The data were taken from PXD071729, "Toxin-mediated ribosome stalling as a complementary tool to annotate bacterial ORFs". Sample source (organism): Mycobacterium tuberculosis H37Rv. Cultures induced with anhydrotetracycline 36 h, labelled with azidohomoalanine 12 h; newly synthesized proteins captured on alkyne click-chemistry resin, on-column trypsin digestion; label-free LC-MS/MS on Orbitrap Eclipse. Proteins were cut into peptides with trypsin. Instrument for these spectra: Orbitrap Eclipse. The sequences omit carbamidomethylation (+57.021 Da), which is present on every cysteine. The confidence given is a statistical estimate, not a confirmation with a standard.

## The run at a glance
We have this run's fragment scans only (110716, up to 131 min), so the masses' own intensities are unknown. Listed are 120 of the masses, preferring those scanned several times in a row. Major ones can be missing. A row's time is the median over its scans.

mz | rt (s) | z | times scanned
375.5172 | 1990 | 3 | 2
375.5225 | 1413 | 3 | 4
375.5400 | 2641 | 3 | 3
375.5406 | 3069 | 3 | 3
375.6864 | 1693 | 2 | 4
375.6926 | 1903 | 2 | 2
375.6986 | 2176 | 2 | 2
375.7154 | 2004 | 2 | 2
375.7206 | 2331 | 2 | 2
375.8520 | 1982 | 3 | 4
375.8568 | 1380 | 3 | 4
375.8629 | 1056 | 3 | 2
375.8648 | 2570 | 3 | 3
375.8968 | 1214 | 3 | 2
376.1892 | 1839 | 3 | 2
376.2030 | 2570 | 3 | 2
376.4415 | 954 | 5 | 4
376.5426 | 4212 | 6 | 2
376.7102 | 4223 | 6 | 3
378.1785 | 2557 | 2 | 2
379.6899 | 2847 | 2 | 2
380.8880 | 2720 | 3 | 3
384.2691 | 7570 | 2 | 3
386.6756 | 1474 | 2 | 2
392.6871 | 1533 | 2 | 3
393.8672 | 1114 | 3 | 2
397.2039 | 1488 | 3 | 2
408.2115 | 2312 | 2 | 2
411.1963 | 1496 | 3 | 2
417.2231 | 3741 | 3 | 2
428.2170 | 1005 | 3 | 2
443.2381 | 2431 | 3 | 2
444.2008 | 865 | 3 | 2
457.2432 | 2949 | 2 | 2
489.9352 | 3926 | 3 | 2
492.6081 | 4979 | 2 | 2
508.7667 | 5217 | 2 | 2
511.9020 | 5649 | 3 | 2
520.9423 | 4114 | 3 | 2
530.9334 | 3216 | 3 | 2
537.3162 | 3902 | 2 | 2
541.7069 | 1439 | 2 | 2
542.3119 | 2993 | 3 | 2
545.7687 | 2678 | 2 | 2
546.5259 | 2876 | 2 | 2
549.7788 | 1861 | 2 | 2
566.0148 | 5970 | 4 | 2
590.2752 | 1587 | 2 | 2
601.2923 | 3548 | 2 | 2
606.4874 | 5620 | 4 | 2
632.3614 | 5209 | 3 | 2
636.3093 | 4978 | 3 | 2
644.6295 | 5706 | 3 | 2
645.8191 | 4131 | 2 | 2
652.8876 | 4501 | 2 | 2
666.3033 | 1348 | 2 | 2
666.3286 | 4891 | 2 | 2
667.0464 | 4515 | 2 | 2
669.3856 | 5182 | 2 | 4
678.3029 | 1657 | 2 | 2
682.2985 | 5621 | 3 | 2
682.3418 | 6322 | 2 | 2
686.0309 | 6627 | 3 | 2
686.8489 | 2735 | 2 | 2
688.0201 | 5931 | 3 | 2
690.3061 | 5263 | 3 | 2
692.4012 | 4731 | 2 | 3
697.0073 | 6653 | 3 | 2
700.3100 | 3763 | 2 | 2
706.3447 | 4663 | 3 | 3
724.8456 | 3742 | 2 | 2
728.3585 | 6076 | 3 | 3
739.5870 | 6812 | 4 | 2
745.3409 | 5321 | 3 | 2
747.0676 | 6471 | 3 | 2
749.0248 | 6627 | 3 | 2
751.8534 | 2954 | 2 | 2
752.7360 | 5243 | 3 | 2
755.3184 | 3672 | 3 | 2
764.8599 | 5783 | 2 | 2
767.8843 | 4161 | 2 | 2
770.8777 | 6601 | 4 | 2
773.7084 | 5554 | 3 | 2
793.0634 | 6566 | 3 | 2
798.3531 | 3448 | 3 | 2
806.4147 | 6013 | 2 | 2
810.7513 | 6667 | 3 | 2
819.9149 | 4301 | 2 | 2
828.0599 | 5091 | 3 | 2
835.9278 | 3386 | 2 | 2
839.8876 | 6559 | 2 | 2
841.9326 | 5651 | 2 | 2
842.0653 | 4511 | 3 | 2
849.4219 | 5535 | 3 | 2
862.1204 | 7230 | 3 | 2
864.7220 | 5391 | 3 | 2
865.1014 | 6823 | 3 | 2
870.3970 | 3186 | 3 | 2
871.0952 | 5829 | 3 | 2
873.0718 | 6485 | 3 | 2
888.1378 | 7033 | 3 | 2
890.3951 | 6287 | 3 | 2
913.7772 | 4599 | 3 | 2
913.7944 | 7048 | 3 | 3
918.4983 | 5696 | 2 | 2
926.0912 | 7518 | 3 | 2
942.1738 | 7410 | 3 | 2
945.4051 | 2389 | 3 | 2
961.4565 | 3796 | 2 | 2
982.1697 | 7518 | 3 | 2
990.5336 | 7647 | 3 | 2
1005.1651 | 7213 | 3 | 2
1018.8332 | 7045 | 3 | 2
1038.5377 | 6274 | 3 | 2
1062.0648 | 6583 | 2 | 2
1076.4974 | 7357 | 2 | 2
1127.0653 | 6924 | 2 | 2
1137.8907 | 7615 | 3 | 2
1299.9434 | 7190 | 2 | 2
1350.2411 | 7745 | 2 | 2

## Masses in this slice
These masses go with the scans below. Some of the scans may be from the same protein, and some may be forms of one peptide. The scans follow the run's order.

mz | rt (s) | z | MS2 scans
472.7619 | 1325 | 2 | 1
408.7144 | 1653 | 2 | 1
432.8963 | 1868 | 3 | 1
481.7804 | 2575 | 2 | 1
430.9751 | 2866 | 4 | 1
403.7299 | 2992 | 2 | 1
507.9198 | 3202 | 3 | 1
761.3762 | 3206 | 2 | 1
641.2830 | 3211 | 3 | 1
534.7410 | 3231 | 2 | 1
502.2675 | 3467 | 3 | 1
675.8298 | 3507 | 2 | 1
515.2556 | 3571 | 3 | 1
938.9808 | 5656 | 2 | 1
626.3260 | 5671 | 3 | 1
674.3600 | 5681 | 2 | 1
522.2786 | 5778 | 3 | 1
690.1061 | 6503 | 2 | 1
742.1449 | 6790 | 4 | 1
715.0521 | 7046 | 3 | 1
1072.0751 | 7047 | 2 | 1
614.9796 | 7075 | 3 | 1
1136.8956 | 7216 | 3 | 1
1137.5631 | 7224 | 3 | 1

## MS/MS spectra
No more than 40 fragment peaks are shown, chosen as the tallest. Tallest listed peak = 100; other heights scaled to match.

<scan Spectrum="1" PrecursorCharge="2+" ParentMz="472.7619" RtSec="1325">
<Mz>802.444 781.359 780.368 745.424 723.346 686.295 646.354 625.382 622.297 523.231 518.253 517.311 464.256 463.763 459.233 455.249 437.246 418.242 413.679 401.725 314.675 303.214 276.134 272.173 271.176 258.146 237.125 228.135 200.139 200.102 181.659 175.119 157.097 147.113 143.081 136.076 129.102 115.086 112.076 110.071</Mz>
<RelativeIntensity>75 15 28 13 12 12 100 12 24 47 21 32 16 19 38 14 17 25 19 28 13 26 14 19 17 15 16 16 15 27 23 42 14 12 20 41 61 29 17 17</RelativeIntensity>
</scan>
Matched peaks: 147.113 is y1+, 303.214 is y2+, 418.242 is y3+, 517.311 is y4+, 646.354 is y5+, 745.424 is y6+, 802.444 is y7+, 401.725 is y7++, 437.246 is y8++, 143.081 is b2+, 200.102 is b3+, 129.102 is y1-H2O+, 314.675 is y5-H2O++, 115.086 is a2+, 157.097 is int(GV), 228.135 is int(AGV)
Candidate: AAGVEVDRK
Reliability: very high, 99%

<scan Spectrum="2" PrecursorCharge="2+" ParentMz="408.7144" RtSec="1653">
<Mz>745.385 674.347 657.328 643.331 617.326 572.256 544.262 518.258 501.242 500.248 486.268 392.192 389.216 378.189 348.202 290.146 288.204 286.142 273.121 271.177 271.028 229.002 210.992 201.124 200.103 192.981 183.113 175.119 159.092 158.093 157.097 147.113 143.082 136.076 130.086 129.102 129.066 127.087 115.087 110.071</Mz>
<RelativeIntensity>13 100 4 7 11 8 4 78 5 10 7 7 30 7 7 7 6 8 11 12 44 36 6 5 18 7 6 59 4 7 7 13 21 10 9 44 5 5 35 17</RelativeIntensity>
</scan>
Compared with scan 1, this peptide measures about 128.10 Da lighter. The peaks in common include scan 1's b2+ and b3+. Shifted by that mass: scan 1's y2+ to 175.119 (y1+ here), y3+ to 290.146 (y2+ here), y4+ to 389.216 (y3+ here), y5+ to 518.258 (y4+ here), y6+ to 617.326 (y5+ here).
Matched peaks: 175.119 is y1+, 290.146 is y2+, 389.216 is y3+, 518.258 is y4+, 617.326 is y5+, 674.347 is y6+, 745.385 is y7+, 143.082 is b2+, 200.103 is b3+, 158.093 is y1-NH3+, 273.121 is y2-NH3+, 500.248 is y4-H2O+, 115.087 is a2+, 129.066 is int(AG), 129.102 is int(GV-CO), 157.097 is int(GV), 286.142 is int(GVE)
Candidate: AAGVEVDR
Reliability: very high, 99%

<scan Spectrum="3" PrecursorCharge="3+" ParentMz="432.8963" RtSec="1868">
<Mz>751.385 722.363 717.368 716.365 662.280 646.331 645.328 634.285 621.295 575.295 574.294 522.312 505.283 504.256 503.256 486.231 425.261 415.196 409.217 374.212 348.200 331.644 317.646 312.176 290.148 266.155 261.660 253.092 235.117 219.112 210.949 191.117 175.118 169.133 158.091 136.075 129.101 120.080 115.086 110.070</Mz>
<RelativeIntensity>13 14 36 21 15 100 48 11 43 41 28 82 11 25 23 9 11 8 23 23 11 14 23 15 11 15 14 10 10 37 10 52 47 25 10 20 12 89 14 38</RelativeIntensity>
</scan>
Matched peaks: 175.118 is y1+, 312.176 is y2+, 425.261 is y3+, 522.312 is y4+, 261.660 is y4++, 662.280 is b6+, 331.644 is b6++, 158.091 is y1-NH3+, 505.283 is y4-NH3+, 129.101 is a2+, 634.285 is a6+, 348.200 is int(PLH), 110.070 is imm H
Candidate: VGHHCALPLHR
Reliability: very high, 99%
Probably mixed in: FAAAEAAGR (2+), giving 219.112 is b2+, 290.148 is b3+, 374.212 is y4+, 503.256 is y5+, 574.294 is y6+, 645.328 is y7+, 716.365 is y8+

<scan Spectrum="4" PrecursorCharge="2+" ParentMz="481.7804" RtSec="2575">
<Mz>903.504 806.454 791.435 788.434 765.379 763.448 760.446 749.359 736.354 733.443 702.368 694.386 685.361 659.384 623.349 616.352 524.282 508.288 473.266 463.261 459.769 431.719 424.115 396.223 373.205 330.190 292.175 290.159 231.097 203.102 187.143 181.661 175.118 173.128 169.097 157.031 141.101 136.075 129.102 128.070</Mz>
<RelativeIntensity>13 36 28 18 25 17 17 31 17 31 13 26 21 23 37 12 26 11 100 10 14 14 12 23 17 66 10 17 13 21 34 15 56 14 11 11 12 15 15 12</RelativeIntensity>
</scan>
Matched peaks: 175.118 is y1+, 659.384 is y7+, 330.190 is y7++, 806.454 is y8+, 616.352 is b6+, 788.434 is b8+, 760.446 is a8+, 473.266 is parent-NH3++
Candidate: RFGLAATAR
Reliability: high, 95%

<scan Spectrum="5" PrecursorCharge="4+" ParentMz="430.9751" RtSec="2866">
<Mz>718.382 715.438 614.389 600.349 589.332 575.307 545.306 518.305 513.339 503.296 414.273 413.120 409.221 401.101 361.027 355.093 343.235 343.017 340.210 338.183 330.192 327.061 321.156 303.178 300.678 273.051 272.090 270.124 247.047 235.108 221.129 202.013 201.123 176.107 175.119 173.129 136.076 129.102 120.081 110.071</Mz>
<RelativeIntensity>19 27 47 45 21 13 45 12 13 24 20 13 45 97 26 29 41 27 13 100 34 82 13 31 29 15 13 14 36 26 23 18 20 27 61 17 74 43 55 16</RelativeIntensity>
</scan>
Matched peaks: 175.119 is y1+, 338.183 is y2+, 409.221 is y3+, 575.307 is b10++, 321.156 is y2-NH3+, 110.071 is imm H, 136.076 is imm Y
Candidate: AKEQQLHSLNYAYR
Reliability: high, 90%
Probably mixed in: FTTVAPVK (2+), giving 343.235 is y3+, 414.273 is y4+, 513.339 is y5+, 614.389 is y6+, 715.438 is y7+

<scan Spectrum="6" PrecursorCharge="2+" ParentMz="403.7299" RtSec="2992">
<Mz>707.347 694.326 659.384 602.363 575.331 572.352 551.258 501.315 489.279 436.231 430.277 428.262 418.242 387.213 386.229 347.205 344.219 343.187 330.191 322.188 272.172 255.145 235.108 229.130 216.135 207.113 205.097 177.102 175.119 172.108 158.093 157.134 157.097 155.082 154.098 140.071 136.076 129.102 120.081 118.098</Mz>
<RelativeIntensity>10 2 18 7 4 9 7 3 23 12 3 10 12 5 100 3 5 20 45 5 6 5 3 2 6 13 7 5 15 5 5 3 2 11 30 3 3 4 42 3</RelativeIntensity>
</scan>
Matched peaks: 175.119 is y1+, 347.205 is y3+, 418.242 is y4+, 489.279 is y5+, 602.363 is y6+, 659.384 is y7+, 205.097 is b2+, 158.093 is y1-NH3+, 229.130 is y2-NH3+, 177.102 is a2+, 120.081 is imm F
Candidate: FGLAATAR
Reliability: very high, 99%

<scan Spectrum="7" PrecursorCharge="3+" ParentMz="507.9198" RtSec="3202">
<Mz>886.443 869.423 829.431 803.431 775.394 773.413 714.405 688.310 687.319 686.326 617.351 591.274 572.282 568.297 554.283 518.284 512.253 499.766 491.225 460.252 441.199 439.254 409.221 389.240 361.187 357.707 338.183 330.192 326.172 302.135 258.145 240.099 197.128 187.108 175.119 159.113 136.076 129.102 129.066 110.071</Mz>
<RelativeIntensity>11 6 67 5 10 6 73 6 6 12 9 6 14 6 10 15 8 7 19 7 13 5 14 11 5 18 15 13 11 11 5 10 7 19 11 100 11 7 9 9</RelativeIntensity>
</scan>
Compared with scan 5, this peptide measures about 199.13 Da lighter. Shared peaks include that scan's y1+, y2+ and y3+.
Matched peaks: 175.119 is y1+, 338.183 is y2+, 409.221 is y3+, 572.282 is y4+, 686.326 is y5+, 886.443 is y7+, 512.253 is y8++, 869.423 is y7-NH3+, 240.099 is b2-H2O+, 110.071 is imm H, 136.076 is imm Y
Candidate: EQQLHSLNYAYR
Reliability: very high, 99%

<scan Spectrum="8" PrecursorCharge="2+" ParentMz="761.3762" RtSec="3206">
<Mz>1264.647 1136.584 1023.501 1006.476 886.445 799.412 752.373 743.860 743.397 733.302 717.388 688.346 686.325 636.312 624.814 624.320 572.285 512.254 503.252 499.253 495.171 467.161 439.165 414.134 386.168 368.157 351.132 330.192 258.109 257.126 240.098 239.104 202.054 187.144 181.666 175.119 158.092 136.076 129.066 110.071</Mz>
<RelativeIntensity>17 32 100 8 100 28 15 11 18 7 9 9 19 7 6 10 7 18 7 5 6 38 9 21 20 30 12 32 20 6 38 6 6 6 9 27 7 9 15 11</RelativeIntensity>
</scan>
The same neutral mass as scan 7, at another charge and at about the same time. The peaks in common include that scan's y1+, y4+, y5+, y7+ and y8++.
Matched peaks: 175.119 is y1+, 572.285 is y4+, 686.325 is y5+, 799.412 is y6+, 886.445 is y7+, 1023.501 is y8+, 512.254 is y8++, 1136.584 is y9+, 1264.647 is y10+, 258.109 is b2+, 386.168 is b3+, 499.253 is b4+, 636.312 is b5+, 158.092 is y1-NH3+, 1006.476 is y8-NH3+, 503.252 is y8-H2O++, 688.346 is y11-NH3++, 240.098 is b2-H2O+, 368.157 is b3-H2O+, 752.373 is parent-H2O++, 257.126 is int(QQ), 110.071 is imm H, 136.076 is imm Y
Candidate: EQQLHSLNYAYR
Reliability: very high, 99%

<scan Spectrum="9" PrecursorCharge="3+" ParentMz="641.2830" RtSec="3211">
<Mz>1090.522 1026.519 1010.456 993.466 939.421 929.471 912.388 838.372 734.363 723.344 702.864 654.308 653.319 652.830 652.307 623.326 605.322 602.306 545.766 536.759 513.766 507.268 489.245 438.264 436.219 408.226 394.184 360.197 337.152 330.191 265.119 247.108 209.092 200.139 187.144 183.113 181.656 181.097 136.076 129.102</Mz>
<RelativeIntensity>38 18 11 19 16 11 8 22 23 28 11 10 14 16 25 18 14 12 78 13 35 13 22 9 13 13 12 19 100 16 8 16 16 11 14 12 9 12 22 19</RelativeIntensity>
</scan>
Matched peaks: 360.197 is y3+, 489.245 is y4+, 652.307 is y5+, 723.344 is y6+, 838.372 is y7+, 939.421 is y8+, 1010.456 is y9+, 394.184 is b4+, 507.268 is b5+, 654.308 is b6+, 912.388 is b8+, 136.076 is imm Y
Candidate: GAHQLM(ox)EEATDAYEQGR
Reliability: very high, 99%

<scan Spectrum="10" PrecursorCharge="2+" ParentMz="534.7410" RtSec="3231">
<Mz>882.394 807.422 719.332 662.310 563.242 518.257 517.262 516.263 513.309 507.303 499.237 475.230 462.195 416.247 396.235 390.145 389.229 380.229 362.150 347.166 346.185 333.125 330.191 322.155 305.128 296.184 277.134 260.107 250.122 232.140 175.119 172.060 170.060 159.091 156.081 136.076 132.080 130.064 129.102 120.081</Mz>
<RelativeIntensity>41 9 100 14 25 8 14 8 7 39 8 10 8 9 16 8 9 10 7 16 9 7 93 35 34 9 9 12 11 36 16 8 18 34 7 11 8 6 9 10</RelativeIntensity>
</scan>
Matched peaks: 175.119 is y1+, 232.140 is y2+, 347.166 is y3+, 462.195 is y4+, 563.242 is y5+, 662.310 is y6+, 719.332 is y7+, 882.394 is y8+, 322.155 is a2+, 136.076 is imm Y, 159.091 is imm W
Candidate: WYGVTDDGR
Reliability: very high, 99%

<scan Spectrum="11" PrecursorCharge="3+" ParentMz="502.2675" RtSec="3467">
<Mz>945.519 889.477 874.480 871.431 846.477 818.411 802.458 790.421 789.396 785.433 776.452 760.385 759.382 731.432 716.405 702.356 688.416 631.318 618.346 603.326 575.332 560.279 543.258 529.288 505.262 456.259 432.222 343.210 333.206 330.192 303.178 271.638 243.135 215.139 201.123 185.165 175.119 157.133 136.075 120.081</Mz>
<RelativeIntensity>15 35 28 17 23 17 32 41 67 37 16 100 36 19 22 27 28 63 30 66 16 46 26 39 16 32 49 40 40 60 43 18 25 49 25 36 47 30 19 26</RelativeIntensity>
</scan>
Matched peaks: 175.119 is y1+, 303.178 is y3+, 432.222 is y4+, 560.279 is y5+, 631.318 is y6+, 702.356 is y7+, 789.396 is y8+, 456.259 is b4+, 603.326 is b5+, 716.405 is b6+, 874.480 is b8+, 945.519 is b9+, 543.258 is y5-NH3+, 271.638 is y5-H2O++, 785.433 is b7-H2O+, 575.332 is a5+, 688.416 is a6+, 201.123 is int(IS), 120.081 is imm F
Candidate: LRGEFISAAQEAGR
Reliability: very high, 99%

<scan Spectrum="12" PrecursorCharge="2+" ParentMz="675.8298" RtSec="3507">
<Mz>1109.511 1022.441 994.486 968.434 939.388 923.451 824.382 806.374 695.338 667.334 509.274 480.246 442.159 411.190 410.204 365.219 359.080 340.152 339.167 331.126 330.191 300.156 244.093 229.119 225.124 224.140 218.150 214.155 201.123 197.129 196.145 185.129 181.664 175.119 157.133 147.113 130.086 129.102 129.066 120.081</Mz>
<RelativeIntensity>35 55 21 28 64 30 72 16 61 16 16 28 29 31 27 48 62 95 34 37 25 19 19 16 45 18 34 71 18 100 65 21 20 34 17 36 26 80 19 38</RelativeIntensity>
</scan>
Matched peaks: 147.113 is y1+, 218.150 is y2+, 365.219 is y3+, 480.246 is y4+, 695.338 is y6+, 824.382 is y7+, 923.451 is y8+, 994.486 is y9+, 1109.511 is y10+, 129.102 is y1-H2O+, 130.086 is y1-NH3+, 201.123 is y2-NH3+, 806.374 is y7-H2O+, 224.140 is b2-H2O+, 225.124 is b2-NH3+, 339.167 is b3-H2O+, 340.152 is b3-NH3+, 410.204 is b4-H2O+, 411.190 is b4-NH3+, 509.274 is b5-H2O+, 968.434 is b9-H2O+, 214.155 is a2+, 229.119 is int(LD), 244.093 is int(QD), 300.156 is int(LDA), 331.126 is int(SQD), 120.081 is imm F
Candidate: QLDAVESQDFAK
Reliability: very high, 99%

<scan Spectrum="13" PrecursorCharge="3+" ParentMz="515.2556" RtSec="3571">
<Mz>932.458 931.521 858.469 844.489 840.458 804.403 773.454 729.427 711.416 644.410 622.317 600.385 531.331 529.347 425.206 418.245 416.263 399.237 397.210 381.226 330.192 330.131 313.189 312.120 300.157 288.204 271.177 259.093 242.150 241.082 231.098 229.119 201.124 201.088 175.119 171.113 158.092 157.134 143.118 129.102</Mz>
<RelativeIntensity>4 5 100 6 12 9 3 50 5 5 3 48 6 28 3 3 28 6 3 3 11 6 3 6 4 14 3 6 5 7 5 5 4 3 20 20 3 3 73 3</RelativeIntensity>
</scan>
Matched peaks: 175.119 is y1+, 622.317 is y6+, 201.088 is b2+, 158.092 is y1-NH3+
Candidate: AEHIWEGVSSATTR
Reliability: low, 60%
Probably mixed in: VSAELITAAR (2+), giving 644.410 is y6+, 773.454 is y7+, 844.489 is y8+, 931.521 is y9+

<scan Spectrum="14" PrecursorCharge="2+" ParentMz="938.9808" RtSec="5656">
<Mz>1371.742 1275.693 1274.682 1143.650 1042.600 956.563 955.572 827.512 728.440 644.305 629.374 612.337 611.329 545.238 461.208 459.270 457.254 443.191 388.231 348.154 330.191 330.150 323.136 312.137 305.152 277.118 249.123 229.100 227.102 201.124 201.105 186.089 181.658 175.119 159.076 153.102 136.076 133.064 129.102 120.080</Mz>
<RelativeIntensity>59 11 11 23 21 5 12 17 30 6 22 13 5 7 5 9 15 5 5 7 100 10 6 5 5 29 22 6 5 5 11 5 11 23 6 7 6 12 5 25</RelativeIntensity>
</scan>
Matched peaks: 175.119 is y1+, 388.231 is y4+, 459.270 is y5+, 629.374 is y7+, 728.440 is y8+, 827.512 is y9+, 955.572 is y10+, 1042.600 is y11+, 1143.650 is y12+, 1274.682 is y13+, 1371.742 is y14+, 277.118 is b2+, 348.154 is b3+, 330.150 is b3-H2O+, 249.123 is a2+, 159.076 is int(GT), 201.105 is int(PM-CO), 229.100 is int(PM), 545.238 is int(PMTSQ), 644.305 is int(PMTSQV), 120.080 is imm F, 1275.693 is y13+ iso1
Candidate: FEAGTPMTSQVVGLAAAAR
Reliability: very high, 99%

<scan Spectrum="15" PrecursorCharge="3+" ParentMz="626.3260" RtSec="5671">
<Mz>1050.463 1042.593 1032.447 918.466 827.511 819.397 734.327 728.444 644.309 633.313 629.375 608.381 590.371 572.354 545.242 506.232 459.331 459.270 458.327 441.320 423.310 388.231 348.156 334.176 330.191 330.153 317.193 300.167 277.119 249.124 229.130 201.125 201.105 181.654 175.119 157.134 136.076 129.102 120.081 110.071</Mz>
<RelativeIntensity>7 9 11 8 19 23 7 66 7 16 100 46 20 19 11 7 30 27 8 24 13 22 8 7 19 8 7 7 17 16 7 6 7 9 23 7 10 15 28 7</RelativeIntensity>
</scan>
Same neutral mass as scan 14, at another charge and at about the same time. The peaks in common include scan 14's b3+, y1+, y4+, y5+, y7+, y8+, y9+ and y11+.
Matched peaks: 175.119 is y1+, 317.193 is y3+, 388.231 is y4+, 459.270 is y5+, 572.354 is y6+, 629.375 is y7+, 728.444 is y8+, 827.511 is y9+, 1042.593 is y11+, 277.119 is b2+, 348.156 is b3+, 506.232 is b5+, 734.327 is b7+, 1050.463 is b10+, 229.130 is y2-NH3+, 300.167 is y3-NH3+, 1032.447 is b10-H2O+, 249.124 is a2+, 545.242 is int(PMTSQ), 644.309 is int(PMTSQV), 120.081 is imm F
Candidate: FEAGTPMTSQVVGLAAAAR
Reliability: very high, 99%
Probably mixed in: YGIVWGAMGAAR (2+), giving 334.176 is b3+, 633.313 is y7+, 819.397 is y8+, 918.466 is y9+

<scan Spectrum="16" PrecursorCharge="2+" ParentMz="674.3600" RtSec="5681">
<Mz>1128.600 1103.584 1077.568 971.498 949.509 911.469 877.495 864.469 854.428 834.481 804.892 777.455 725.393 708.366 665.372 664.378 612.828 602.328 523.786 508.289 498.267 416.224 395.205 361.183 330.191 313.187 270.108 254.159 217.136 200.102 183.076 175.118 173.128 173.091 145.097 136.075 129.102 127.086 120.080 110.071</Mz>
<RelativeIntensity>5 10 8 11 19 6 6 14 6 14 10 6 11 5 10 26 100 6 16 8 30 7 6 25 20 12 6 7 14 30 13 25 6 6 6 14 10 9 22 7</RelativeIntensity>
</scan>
Matched peaks: 175.118 is y1+, 395.205 is y3+, 508.289 is y4+, 664.378 is y6+, 777.455 is y7+, 834.481 is y8+, 949.509 is y9+, 523.786 is y10++, 1103.584 is y11+, 217.136 is a2+, 270.108 is int(GPN(deam)), 136.075 is imm Y
Candidate: MLGPN(deam)GIGVLYGR
Reliability: very high, 99%

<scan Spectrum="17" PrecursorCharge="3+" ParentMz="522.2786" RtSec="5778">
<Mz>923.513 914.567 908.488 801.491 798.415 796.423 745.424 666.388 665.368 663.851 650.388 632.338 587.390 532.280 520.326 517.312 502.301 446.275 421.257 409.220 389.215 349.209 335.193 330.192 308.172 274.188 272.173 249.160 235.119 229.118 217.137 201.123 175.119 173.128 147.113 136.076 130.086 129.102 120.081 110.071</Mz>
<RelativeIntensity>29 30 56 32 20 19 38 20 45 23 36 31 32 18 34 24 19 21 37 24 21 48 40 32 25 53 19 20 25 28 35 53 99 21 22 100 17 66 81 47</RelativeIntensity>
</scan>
Matched peaks: 147.113 is y1+, 517.312 is y4+, 632.338 is y5+, 745.424 is y6+, 908.488 is y7+, 229.118 is b2+, 129.102 is y1-H2O+, 130.086 is y1-NH3+, 201.123 is a2+, 136.076 is imm Y
Candidate: IDLDSLYLDDRVK
Reliability: very high, 99%

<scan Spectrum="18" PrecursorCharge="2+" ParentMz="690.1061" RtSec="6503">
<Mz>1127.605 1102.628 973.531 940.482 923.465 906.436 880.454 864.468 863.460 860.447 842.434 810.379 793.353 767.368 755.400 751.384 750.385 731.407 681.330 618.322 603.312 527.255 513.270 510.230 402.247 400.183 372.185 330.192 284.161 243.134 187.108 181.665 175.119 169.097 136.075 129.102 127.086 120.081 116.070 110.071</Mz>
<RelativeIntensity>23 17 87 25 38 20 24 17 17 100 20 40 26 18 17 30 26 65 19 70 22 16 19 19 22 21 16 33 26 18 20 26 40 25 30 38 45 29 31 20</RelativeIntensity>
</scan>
Matched peaks: nothing assigned
Candidate: no reliable match

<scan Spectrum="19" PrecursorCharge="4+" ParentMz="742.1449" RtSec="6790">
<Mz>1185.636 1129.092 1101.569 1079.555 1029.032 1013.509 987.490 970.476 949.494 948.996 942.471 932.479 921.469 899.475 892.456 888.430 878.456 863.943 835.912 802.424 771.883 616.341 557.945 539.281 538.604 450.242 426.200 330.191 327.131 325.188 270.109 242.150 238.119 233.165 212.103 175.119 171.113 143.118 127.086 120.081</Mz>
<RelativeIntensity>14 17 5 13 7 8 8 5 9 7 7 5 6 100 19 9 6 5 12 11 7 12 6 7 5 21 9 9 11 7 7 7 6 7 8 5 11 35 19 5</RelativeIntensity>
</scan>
Matched peaks: 175.119 is y1+, 616.341 is y5+, 802.424 is y6+, 899.475 is y7+, 450.242 is y7++, 1029.032 is y17++, 1079.555 is y18++, 1129.092 is y19++, 1185.636 is y20++, 932.479 is y25+++, 171.113 is b2+, 325.188 is b4+, 863.943 is b17++, 143.118 is a2+, 212.103 is int(GPG), 270.109 is int(PGD), 327.131 is int(GPGD)
Candidate: AVGPGDVIVTTELEHHANLIPWQELAR
Reliability: high, 90%

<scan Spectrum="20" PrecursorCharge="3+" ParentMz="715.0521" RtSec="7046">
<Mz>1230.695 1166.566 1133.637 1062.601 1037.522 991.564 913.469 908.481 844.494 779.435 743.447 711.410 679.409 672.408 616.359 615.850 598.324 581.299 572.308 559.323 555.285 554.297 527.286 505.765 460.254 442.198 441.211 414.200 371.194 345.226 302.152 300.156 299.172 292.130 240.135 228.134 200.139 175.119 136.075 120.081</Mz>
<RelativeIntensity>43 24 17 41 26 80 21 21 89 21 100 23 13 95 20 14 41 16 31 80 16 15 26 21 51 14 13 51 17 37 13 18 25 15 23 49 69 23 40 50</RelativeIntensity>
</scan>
Matched peaks: 175.119 is y1+, 345.226 is y3+, 460.254 is y4+, 559.323 is y5+, 672.408 is y6+, 743.447 is y7+, 844.494 is y8+, 991.564 is y9+, 1062.601 is y10+, 1133.637 is y11+, 1230.695 is y12+, 615.850 is y12++, 228.134 is b2+, 299.172 is b3+, 414.200 is b4+, 527.286 is b5+, 598.324 is b6+, 711.410 is b7+, 913.469 is b9+, 581.299 is b6-NH3+, 200.139 is a2+, 240.135 is int(PAA), 300.156 is int(LAD), 371.194 is int(ADIA), 120.081 is imm F
Candidate: NLADIAISDPAAFTALVDVAR
Reliability: very high, 99%

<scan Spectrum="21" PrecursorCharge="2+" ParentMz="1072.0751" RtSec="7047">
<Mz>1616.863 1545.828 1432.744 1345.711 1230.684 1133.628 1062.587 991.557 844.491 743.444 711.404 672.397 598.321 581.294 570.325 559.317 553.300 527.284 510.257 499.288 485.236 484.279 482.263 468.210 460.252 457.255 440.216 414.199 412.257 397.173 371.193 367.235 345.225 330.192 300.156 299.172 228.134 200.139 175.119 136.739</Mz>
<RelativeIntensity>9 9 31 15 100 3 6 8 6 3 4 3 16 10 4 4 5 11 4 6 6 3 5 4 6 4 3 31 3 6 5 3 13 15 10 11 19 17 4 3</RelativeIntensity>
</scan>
Same neutral mass as scan 20, in a different charge state and at about the same time. Recurring here: scan 20's y5+, y6+, y7+, y8+, y9+, y10+, y11+ and y12+.
Matched peaks: 175.119 is y1+, 345.225 is y3+, 460.252 is y4+, 559.317 is y5+, 672.397 is y6+, 743.444 is y7+, 844.491 is y8+, 991.557 is y9+, 1062.587 is y10+, 1133.628 is y11+, 1230.684 is y12+, 1345.711 is y13+, 1432.744 is y14+, 1545.828 is y15+, 1616.863 is y16+, 228.134 is b2+, 299.172 is b3+, 414.199 is b4+, 527.284 is b5+, 598.321 is b6+, 711.404 is b7+, 397.173 is b4-NH3+, 510.257 is b5-NH3+, 581.294 is b6-NH3+, 200.139 is a2+, 499.288 is a5+, 570.325 is a6+, 300.156 is int(LAD), 371.193 is int(ADIA)
Candidate: NLADIAISDPAAFTALVDVAR
Reliability: very high, 99%

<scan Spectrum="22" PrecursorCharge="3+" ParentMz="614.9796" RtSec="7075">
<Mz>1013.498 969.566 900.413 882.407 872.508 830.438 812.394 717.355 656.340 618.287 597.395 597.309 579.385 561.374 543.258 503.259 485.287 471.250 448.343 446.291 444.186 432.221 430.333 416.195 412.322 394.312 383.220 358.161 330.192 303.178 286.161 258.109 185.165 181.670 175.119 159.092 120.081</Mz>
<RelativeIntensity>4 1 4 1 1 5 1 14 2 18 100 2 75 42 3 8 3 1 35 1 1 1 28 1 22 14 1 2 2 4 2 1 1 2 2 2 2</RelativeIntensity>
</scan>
Matched peaks: 175.119 is y1+, 303.178 is y2+, 432.221 is y3+, 503.259 is y4+, 618.287 is y5+, 717.355 is y6+, 830.438 is y7+, 258.109 is b3+, 444.186 is b4+, 543.258 is b5+, 656.340 is b6+, 900.413 is b8+, 1013.498 is b9+, 882.407 is b8-H2O+, 416.195 is a4+, 159.092 is imm W
Candidate: AGEWVLEDLLVDAEQR
Reliability: very high, 99%

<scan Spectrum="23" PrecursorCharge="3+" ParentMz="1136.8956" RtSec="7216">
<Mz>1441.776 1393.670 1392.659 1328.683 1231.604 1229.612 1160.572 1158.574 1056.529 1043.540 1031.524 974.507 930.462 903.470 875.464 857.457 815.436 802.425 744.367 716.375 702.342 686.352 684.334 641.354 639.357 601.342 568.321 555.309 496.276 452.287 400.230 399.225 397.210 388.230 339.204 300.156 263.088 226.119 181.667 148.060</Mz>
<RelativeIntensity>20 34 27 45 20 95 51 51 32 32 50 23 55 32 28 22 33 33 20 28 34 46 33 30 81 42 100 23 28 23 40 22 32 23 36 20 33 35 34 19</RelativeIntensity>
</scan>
Matched peaks: 400.230 is y3+, 568.321 is y5+, 639.357 is y6+, 802.425 is y7+, 903.470 is y8+, 974.507 is y9+, 1031.524 is y10+, 1160.572 is y11+, 1392.659 is y13+, 555.309 is b5+, 686.352 is b6+, 1393.670 is y13+ iso1
Candidate: ELLAQMPPFLTGGSMIETVTMEGATYAPAPQR with an M+1 precursor
Reliability: high, 90%

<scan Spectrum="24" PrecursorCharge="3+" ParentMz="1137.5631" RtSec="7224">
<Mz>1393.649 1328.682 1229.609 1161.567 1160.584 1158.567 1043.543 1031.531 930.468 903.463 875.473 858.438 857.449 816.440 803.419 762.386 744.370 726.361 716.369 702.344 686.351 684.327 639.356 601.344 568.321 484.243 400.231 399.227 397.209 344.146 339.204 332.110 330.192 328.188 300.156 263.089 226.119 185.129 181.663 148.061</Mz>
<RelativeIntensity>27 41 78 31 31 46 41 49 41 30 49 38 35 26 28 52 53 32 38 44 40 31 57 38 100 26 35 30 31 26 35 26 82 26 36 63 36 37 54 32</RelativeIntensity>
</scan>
Matched peaks: 400.231 is y3+, 568.321 is y5+, 639.356 is y6+, 903.463 is y8+, 1031.531 is y10+, 1160.584 is y11+, 686.351 is b6+
Candidate: ELLAQMPPFLTGGSMIETVTMEGATYAPAPQR with an M+3 precursor
Reliability: low, 60%

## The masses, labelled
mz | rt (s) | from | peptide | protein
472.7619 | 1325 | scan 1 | AAGVEVDRK | rplT
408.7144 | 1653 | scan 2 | AAGVEVDR | rplT
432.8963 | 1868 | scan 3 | VGHHCALPLHR | csd
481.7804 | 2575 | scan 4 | RFGLAATAR | csd
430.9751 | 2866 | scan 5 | AKEQQLHSLNYAYR | rplT
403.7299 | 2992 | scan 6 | FGLAATAR | csd
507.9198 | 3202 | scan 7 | EQQLHSLNYAYR | rplT
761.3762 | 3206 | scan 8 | EQQLHSLNYAYR | rplT
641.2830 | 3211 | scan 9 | GAHQLM(ox)EEATDAYEQGR | csd
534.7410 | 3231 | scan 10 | WYGVTDDGR | csd
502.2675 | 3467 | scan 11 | LRGEFISAAQEAGR | pafA
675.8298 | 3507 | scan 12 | QLDAVESQDFAK | pafA
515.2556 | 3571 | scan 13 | AEHIWEGVSSATTR (uncertain) | pafA, if the peptide is right
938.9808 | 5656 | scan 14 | FEAGTPMTSQVVGLAAAAR | csd
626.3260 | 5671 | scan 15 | FEAGTPMTSQVVGLAAAAR | csd
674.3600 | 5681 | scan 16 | MLGPN(deam)GIGVLYGR | csd
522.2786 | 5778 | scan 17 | IDLDSLYLDDRVK | csd
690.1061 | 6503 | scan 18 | unknown | -
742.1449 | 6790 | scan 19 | AVGPGDVIVTTELEHHANLIPWQELAR | csd
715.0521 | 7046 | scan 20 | NLADIAISDPAAFTALVDVAR | rplT
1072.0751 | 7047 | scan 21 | NLADIAISDPAAFTALVDVAR | rplT
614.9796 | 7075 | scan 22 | AGEWVLEDLLVDAEQR | pafA
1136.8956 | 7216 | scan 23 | ELLAQMPPFLTGGSMIETVTMEGATYAPAPQR with an M+1 precursor | csd
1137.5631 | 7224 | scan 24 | ELLAQMPPFLTGGSMIETVTMEGATYAPAPQR with an M+3 precursor (uncertain) | csd, if the peptide is right

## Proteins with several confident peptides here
- Scans 1, 2, 5, 7, 8, 20 and 21: 5 peptides of Large ribosomal subunit protein bL20 (rplT, P9WHC5). These scans cover residues 35-48 and 85-114 of its 129 residues.
- Scans 3, 4, 6, 9, 10, 14, 15, 16, 17, 19 and 23: 10 peptides of Probable cysteine desulfurase (csd, P9WQ69). These scans cover residues 63-79, 118-144, 152-173, 234-246, 248-298 and 369-388 of its 417 residues. Scan 24 may belong here too.
- Scans 11, 12 and 22: 3 peptides of Pup--protein ligase (pafA, P9WNU7). These scans cover residues 81-96, 309-320 and 400-413 of its 452 residues. Scan 13 may belong here too.